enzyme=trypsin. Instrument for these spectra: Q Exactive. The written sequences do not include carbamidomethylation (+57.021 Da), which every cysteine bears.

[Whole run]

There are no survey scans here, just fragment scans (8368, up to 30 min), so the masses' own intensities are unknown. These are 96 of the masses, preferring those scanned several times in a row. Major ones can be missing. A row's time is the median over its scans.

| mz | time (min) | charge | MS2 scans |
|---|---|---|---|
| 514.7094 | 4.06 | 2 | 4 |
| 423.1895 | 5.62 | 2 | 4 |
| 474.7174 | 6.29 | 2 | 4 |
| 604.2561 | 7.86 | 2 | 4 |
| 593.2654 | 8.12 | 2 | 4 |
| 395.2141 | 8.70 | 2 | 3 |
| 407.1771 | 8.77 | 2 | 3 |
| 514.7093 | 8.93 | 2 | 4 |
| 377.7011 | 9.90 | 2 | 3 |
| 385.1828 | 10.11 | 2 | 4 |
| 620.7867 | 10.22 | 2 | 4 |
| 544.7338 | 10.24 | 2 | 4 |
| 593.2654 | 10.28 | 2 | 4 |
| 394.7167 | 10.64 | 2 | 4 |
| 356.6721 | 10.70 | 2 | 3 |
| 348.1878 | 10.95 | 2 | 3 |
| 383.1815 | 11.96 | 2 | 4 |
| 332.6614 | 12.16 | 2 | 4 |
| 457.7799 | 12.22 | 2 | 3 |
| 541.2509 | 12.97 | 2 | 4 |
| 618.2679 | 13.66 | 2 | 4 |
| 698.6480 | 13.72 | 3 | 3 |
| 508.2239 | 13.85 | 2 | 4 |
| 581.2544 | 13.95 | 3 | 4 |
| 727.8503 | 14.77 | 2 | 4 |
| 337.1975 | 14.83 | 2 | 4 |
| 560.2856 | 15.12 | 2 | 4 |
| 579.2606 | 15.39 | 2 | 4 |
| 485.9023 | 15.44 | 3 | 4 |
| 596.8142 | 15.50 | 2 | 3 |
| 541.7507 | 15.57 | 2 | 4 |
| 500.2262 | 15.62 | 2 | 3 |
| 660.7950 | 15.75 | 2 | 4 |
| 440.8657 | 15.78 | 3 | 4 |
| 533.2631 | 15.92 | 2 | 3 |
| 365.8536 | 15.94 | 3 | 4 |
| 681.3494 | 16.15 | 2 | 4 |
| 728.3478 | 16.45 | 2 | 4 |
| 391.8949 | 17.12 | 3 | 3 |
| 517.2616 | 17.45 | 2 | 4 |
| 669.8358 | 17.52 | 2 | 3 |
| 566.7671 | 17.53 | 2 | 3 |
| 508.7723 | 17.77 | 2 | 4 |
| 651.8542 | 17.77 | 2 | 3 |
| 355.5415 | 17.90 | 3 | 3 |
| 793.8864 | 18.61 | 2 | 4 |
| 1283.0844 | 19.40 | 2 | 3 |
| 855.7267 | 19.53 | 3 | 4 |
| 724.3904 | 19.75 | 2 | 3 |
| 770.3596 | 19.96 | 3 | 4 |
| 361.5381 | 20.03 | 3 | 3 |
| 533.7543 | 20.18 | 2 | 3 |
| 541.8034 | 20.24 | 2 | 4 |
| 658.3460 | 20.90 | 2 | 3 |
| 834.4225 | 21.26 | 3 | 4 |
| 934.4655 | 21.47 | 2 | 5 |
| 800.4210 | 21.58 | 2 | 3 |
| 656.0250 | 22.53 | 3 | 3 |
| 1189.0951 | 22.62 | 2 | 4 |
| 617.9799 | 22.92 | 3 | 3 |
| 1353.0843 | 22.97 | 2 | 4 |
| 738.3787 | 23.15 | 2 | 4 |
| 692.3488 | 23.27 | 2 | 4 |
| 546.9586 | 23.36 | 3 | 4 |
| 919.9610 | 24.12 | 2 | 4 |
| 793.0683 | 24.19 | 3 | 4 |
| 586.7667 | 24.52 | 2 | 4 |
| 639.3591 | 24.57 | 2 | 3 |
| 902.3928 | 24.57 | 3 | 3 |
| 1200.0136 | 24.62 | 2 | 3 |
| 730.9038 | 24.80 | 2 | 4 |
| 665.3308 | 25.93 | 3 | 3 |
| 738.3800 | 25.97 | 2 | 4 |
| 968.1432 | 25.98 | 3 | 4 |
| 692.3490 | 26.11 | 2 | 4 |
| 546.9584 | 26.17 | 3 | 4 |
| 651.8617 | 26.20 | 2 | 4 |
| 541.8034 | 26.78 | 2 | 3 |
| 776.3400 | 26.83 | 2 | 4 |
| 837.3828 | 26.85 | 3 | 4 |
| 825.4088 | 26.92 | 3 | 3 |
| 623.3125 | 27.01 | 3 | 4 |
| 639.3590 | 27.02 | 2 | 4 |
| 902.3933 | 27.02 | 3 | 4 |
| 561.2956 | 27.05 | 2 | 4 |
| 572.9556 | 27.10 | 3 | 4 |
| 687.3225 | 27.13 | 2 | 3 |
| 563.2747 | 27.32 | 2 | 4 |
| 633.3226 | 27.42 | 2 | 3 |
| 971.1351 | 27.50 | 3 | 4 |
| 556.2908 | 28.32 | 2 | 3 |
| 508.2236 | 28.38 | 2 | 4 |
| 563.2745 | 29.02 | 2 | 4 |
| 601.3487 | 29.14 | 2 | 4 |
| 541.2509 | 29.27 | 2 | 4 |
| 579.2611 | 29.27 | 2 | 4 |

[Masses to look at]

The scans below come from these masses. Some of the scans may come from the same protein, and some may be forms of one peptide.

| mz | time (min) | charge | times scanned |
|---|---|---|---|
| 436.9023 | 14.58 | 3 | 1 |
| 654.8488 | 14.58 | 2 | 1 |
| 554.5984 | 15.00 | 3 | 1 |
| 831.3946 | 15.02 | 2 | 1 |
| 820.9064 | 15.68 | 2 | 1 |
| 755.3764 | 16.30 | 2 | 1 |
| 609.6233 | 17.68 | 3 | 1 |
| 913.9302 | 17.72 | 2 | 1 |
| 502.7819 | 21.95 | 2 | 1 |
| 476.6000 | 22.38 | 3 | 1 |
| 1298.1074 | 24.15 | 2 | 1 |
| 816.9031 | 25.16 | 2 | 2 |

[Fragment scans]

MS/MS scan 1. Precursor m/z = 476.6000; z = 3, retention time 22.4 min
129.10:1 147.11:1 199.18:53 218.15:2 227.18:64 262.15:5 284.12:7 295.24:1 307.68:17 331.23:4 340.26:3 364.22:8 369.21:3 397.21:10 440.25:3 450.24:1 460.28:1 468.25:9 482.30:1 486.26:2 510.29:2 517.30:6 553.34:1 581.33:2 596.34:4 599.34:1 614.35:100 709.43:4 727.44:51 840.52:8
Best candidate: unidentified

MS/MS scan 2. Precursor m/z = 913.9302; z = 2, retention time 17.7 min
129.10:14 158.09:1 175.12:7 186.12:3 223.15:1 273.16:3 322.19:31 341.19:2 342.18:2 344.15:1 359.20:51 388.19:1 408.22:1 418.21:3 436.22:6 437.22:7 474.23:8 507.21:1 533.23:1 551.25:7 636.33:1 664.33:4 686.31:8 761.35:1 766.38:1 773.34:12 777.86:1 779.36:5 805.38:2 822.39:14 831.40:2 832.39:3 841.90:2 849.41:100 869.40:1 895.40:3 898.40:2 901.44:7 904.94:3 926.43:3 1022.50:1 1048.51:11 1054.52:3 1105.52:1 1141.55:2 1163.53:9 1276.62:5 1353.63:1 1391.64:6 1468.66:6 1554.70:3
Best candidate: SGKYDLDFKSPDDPSR
Probability correct: 99%
Interpreted peaks:
mz,ion
175.12,y1
359.20,y3
474.23,y4
686.31,y6
773.34,y7
901.44,y8
1048.51,y9
1163.53,y10
1276.62,y11
1391.64,y12
1554.70,y13
777.86,y13^2+
841.90,y14^2+
273.16,b3
436.22,b4
551.25,b5
664.33,b6
779.36,b7
926.43,b8
1054.52,b9
1141.55,b10
1353.63,b12
1468.66,b13
158.09,y1-NH3
341.19,y3-H2O
342.18,y3-NH3
418.21,b4-H2O
533.23,b5-H2O
761.35,b7-H2O
408.22,a4
636.33,a6
186.12,GK internal
507.21,YDLD internal

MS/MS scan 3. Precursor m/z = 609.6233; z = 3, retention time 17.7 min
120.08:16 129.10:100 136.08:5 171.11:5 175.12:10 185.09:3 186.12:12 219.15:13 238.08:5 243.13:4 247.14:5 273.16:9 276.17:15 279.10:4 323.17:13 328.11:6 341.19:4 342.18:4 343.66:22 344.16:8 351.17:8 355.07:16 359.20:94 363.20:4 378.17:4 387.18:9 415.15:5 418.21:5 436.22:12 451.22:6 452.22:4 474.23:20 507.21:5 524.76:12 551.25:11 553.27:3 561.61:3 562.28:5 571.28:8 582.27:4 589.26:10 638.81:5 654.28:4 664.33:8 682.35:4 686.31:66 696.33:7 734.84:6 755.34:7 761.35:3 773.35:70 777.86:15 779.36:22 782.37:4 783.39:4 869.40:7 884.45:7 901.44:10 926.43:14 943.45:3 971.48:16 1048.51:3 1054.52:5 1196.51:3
Same neutral mass as scan 2, in a different charge state and at about the same time. The peaks in common include scan 2's y1, y3, y4, y6, y7, y8, y9 and y13^2+.
Best candidate: SGKYDLDFKSPDDPSR
Probability correct: 99%
Interpreted peaks:
mz,ion
175.12,y1
359.20,y3
474.23,y4
589.26,y5
686.31,y6
343.66,y6^2+
773.35,y7
387.18,y7^2+
901.44,y8
451.22,y8^2+
1048.51,y9
524.76,y9^2+
582.27,y10^2+
638.81,y11^2+
696.33,y12^2+
777.86,y13^2+
561.61,y14^3+
273.16,b3
436.22,b4
551.25,b5
664.33,b6
779.36,b7
926.43,b8
1054.52,b9
571.28,b10^2+
734.84,b13^2+
341.19,y3-H2O
342.18,y3-NH3
755.34,y7-H2O
378.17,y7-H2O^2+
418.21,b4-H2O
761.35,b7-H2O
562.28,b10-H2O^2+
185.09,SP internal
186.12,GK internal
276.17,FK internal
279.10,YD internal
328.11,PDD internal
363.20,FKS internal
415.15,SPDD internal
507.21,YDLD internal
120.08,imm F
136.08,imm Y

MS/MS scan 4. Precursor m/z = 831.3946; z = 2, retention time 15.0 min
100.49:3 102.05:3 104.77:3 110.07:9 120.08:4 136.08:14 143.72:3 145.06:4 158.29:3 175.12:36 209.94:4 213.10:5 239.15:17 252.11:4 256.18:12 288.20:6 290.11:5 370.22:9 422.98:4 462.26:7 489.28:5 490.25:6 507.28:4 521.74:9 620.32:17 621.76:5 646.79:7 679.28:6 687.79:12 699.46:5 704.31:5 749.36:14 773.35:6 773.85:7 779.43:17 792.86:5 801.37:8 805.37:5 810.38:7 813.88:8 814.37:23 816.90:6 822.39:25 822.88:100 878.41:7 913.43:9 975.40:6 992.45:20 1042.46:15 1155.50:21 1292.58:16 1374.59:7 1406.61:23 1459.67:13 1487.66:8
Best candidate: VRNHYNEEMSNLR
Probability correct: 99%
Interpreted peaks:
mz,ion
175.12,y1
288.20,y2
489.28,y4
620.32,y5
749.36,y6
878.41,y7
992.45,y8
1155.50,y9
1292.58,y10
646.79,y10^2+
1406.61,y11
256.18,b2
370.22,b3
507.28,b4
913.43,b7
1042.46,b8
521.74,b8^2+
1374.59,b11
687.79,b11^2+
1487.66,b12
975.40,y8-NH3
773.35,y12-NH3^2+
239.15,b2-NH3
490.25,b4-NH3
621.76,b10-H2O^2+
679.28,b11-NH3^2+
1459.67,a12
822.39,parent-H2O^2+
822.88,parent-NH3^2+
252.11,NH internal
102.05,imm E
110.07,imm H
136.08,imm Y
773.85,y12-NH3^2+ isotope

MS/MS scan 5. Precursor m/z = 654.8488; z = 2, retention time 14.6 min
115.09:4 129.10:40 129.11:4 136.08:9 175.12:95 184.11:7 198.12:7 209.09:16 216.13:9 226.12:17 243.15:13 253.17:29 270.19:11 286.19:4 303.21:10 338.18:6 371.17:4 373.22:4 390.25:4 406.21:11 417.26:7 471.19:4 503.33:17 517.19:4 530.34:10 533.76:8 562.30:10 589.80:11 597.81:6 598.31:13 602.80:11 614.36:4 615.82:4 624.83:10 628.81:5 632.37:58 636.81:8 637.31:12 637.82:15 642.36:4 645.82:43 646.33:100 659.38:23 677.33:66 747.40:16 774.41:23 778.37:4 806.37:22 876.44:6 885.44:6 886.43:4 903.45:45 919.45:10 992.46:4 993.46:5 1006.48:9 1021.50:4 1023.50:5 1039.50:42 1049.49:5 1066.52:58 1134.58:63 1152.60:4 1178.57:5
Best candidate: IRYEDEISKR
Probability correct: 99%
Interpreted peaks:
mz,ion
175.12,y1
303.21,y2
390.25,y3
503.33,y4
632.37,y5
747.40,y6
876.44,y7
1039.50,y8
598.31,y9^2+
270.19,b2
562.30,b4
677.33,b5
806.37,b6
919.45,b7
1006.48,b8
1134.58,b9
286.19,y2-NH3
373.22,y3-NH3
614.36,y5-H2O
1021.50,y8-H2O
1178.57,y9-NH3
589.80,y9-NH3^2+
253.17,b2-NH3
778.37,a6
646.33,parent-NH3^2+
198.12,SK-H2O internal
216.13,SK internal
129.11,imm R
136.08,imm Y

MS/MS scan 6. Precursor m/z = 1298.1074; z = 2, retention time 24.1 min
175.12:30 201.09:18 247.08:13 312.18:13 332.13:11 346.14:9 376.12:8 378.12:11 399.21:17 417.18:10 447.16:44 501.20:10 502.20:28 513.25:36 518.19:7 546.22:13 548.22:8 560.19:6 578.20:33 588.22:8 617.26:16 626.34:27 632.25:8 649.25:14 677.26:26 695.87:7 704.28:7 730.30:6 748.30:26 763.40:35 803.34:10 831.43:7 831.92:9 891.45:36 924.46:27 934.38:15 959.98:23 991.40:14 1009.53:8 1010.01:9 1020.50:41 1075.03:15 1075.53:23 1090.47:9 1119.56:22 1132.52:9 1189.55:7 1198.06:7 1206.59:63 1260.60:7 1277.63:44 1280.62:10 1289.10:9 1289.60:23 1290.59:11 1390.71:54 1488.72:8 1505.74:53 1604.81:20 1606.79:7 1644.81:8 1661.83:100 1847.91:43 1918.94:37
Best candidate: AEMDMVAWGVDLASVEQHINSHR
Probability correct: 99%
Interpreted peaks:
mz,ion
175.12,y1
312.18,y2
399.21,y3
513.25,y4
626.34,y5
763.40,y6
891.45,y7
1020.50,y8
1119.56,y9
1206.59,y10
1277.63,y11
1390.71,y12
695.87,y12^2+
1505.74,y13
1604.81,y14
1661.83,y15
831.43,y15^2+
1847.91,y16
924.46,y16^2+
1918.94,y17
959.98,y17^2+
1009.53,y18^2+
1075.03,y19^2+
1198.06,y21^2+
201.09,b2
332.13,b3
447.16,b4
578.20,b5
677.26,b6
748.30,b7
934.38,b8
991.40,b9
1090.47,b10
1260.60,y11-NH3
1488.72,y13-NH3
1644.81,y15-NH3
560.19,b5-H2O
730.30,b7-H2O
1289.10,parent-H2O^2+
1289.60,parent-NH3^2+
247.08,MD internal
346.14,DMV internal
376.12,EMD internal
378.12,MDM internal
417.18,DMVA internal
1075.53,y19^2+ isotope

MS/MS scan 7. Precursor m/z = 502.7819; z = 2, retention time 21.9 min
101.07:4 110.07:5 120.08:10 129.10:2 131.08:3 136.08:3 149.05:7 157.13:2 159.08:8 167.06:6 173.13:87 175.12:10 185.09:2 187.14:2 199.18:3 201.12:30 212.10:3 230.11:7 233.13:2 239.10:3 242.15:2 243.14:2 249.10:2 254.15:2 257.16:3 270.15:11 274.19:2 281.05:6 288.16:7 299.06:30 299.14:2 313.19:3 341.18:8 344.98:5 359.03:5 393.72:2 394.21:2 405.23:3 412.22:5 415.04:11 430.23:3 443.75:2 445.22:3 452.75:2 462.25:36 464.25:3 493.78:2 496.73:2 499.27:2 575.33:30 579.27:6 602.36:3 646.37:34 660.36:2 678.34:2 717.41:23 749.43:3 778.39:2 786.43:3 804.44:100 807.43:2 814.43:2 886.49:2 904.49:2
Best candidate: SLSAALGMVR
Probability correct: 99%
Interpreted peaks:
mz,ion
175.12,y1
274.19,y2
405.23,y3
462.25,y4
575.33,y5
646.37,y6
717.41,y7
804.44,y8
201.12,b2
288.16,b3
430.23,b5
257.16,y2-NH3
445.22,y4-NH3
786.43,y8-H2O
393.72,y8-H2O^2+
394.21,y8-NH3^2+
270.15,b3-H2O
341.18,b4-H2O
412.22,b5-H2O
173.13,a2
493.78,parent-H2O^2+
131.08,SA-CO internal
159.08,SA internal
212.10,SAA-H2O internal
230.11,SAA internal
242.15,ALG internal
313.19,AALG internal

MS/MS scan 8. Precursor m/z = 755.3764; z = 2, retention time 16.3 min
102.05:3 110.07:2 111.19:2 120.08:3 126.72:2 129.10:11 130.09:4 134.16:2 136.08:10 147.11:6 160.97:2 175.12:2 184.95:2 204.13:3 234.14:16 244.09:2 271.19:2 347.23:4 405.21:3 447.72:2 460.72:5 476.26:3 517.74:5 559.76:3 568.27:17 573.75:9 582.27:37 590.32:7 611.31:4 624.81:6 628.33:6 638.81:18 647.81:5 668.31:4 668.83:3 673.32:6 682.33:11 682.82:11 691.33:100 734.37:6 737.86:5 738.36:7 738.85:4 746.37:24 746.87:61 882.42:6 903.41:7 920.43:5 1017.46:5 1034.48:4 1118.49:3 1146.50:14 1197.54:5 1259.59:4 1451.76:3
Best candidate: RRWEYENELSK
Probability correct: 99%
Interpreted peaks:
mz,ion
147.11,y1
234.14,y2
347.23,y3
476.26,y4
590.32,y5
882.42,y7
1197.54,y9
628.33,b4
920.43,b6
460.72,b6^2+
1034.48,b7
517.74,b7^2+
582.27,b8^2+
638.81,b9^2+
682.33,b10^2+
129.10,y1-H2O
130.09,y1-NH3
668.31,y10-H2O^2+
611.31,b4-NH3
903.41,b6-NH3
1017.46,b7-NH3
1146.50,b8-NH3
573.75,b8-NH3^2+
1259.59,b9-NH3
673.32,b10-H2O^2+
746.37,parent-H2O^2+
746.87,parent-NH3^2+
244.09,EN internal
102.05,imm E
136.08,imm Y
682.82,b10^2+ isotope

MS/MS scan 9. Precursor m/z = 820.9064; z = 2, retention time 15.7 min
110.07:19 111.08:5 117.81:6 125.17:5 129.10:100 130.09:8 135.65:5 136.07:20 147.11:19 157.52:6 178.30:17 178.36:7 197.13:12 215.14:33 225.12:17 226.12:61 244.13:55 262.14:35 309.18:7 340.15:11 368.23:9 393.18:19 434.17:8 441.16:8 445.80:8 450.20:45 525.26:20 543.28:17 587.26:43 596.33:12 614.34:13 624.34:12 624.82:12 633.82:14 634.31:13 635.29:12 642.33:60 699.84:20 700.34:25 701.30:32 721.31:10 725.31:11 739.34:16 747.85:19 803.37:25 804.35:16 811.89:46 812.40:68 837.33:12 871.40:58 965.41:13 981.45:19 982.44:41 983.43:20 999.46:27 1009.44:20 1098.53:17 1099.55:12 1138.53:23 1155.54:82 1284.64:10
Best candidate: ELDKGVQGLNHGMDK
Probability correct: 99%
Interpreted peaks:
mz,ion
147.11,y1
262.14,y2
393.18,y3
450.20,y4
587.26,y5
701.30,y6
871.40,y8
999.46,y9
1098.53,y10
1155.54,y11
642.33,y12^2+
699.84,y13^2+
543.28,b5
624.82,b12^2+
747.85,b14^2+
129.10,y1-H2O
130.09,y1-NH3
244.13,y2-H2O
981.45,y9-H2O
982.44,y9-NH3
1138.53,y11-NH3
633.82,y12-NH3^2+
225.12,b2-H2O
340.15,b3-H2O
525.26,b5-H2O
624.34,b6-H2O
739.34,b14-NH3^2+
215.14,a2
811.89,parent-H2O^2+
812.40,parent-NH3^2+
110.07,imm H
700.34,y13^2+ isotope

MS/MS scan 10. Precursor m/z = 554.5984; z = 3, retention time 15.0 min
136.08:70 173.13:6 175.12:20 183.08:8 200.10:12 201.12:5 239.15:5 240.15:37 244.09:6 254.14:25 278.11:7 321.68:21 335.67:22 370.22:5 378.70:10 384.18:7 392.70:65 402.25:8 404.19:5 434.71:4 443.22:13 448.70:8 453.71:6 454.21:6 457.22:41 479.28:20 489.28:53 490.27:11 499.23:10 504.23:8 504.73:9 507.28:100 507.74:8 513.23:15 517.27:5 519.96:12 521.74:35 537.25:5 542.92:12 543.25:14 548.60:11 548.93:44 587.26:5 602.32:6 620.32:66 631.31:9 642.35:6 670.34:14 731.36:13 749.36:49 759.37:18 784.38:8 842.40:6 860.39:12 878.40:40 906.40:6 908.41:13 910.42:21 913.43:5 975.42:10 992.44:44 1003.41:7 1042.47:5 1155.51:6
Same neutral mass as scan 4, in a different charge state and at about the same time. Recurring here: that scan's b8^2+, y1, y4, y5, y6, y7, y8 and y9.
Best candidate: VRNHYNEEMSNLR
Probability correct: 99%
Interpreted peaks:
mz,ion
175.12,y1
402.25,y3
489.28,y4
620.32,y5
749.36,y6
878.40,y7
992.44,y8
1155.51,y9
370.22,b3
507.28,b4
254.14,b4^2+
670.34,b5
335.67,b5^2+
784.38,b6
392.70,b6^2+
913.43,b7
457.22,b7^2+
1042.47,b8
521.74,b8^2+
587.26,b9^2+
860.39,y7-H2O
975.42,y8-NH3
239.15,b2-NH3
384.18,b6-NH3^2+
448.70,b7-NH3^2+
513.23,b8-NH3^2+
479.28,a4
642.35,a5
548.60,parent-H2O^3+
548.93,parent-NH3^3+
244.09,NE internal
278.11,YN internal
136.08,imm Y
Probable second peptide in the scan: VTM(ox)QNLNDR, charge 2, m/z 553.77; its peaks: b2 201.12, y3 404.19, y4 517.27, y5 631.31, y7 906.40

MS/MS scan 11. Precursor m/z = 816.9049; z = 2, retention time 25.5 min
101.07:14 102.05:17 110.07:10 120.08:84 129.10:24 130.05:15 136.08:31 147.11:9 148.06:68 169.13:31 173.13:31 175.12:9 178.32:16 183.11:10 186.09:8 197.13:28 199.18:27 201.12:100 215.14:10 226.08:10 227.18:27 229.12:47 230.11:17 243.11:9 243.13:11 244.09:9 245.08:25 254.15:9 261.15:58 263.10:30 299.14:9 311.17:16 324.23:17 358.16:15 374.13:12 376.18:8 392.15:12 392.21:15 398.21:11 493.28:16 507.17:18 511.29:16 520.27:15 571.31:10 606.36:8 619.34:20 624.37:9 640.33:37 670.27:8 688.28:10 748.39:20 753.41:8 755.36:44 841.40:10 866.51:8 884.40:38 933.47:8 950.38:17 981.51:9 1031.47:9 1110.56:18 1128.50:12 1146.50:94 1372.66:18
Best candidate: LLPVGGSLEDEFDLE
Probability correct: 99%
Interpreted peaks:
mz,ion
148.06,y1
261.15,y2
376.18,y3
227.18,b2
324.23,b3
624.37,b7
866.51,b9
981.51,b10
1110.56,b11
1372.66,b13
130.05,y1-H2O
243.13,y2-H2O
358.16,y3-H2O
606.36,b7-H2O
199.18,a2
254.15,PVG internal
311.17,PVGG internal
374.13,DEF-H2O internal
392.15,DEF internal
398.21,PVGGS internal
507.17,DEFD internal
511.29,PVGGSL internal
102.05,imm E
120.08,imm F

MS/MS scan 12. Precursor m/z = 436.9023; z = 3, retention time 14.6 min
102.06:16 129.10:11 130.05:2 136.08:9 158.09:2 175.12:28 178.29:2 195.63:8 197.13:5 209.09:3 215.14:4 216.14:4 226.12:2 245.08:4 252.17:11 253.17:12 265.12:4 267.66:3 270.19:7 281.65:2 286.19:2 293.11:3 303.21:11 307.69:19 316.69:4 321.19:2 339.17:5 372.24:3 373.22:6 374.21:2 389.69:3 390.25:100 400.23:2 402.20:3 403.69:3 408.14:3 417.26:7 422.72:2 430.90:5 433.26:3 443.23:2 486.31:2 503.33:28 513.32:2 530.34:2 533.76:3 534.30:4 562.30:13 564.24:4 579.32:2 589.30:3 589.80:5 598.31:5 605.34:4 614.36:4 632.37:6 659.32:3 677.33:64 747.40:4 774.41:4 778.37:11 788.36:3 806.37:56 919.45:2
The same neutral mass as scan 5, at another charge and at about the same time. The peaks in common include scan 5's b7, y1, y2, y3, y4, y5, y6 and y9^2+.
Best candidate: IRYEDEISKR
Probability correct: 99%
Interpreted peaks:
mz,ion
175.12,y1
303.21,y2
390.25,y3
195.63,y3^2+
503.33,y4
252.17,y4^2+
632.37,y5
316.69,y5^2+
747.40,y6
598.31,y9^2+
270.19,b2
433.26,b3
562.30,b4
281.65,b4^2+
677.33,b5
339.17,b5^2+
806.37,b6
403.69,b6^2+
919.45,b7
158.09,y1-NH3
286.19,y2-NH3
372.24,y3-H2O
373.22,y3-NH3
486.31,y4-NH3
614.36,y5-H2O
307.69,y5-H2O^2+
589.30,y9-H2O^2+
589.80,y9-NH3^2+
253.17,b2-NH3
659.32,b5-H2O
788.36,b6-H2O
778.37,a6
430.90,parent-H2O^3+
216.14,SK internal
245.08,ED internal
265.12,YE-CO internal
293.11,YE internal
408.14,YED internal
564.24,RYED internal
102.06,imm E
136.08,imm Y

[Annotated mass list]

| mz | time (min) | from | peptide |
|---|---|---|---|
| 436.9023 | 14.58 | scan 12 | IRYEDEISKR |
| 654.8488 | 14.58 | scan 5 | IRYEDEISKR |
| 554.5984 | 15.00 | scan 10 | VRNHYNEEMSNLR |
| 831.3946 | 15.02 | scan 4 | VRNHYNEEMSNLR |
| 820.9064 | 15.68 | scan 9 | ELDKGVQGLNHGMDK |
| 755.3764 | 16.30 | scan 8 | RRWEYENELSK |
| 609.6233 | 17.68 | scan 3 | SGKYDLDFKSPDDPSR |
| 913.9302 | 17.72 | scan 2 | SGKYDLDFKSPDDPSR |
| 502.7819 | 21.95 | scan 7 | SLSAALGMVR |
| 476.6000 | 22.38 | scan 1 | not assigned |
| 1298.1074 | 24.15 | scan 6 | AEMDMVAWGVDLASVEQHINSHR |
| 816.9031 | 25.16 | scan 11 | LLPVGGSLEDEFDLE |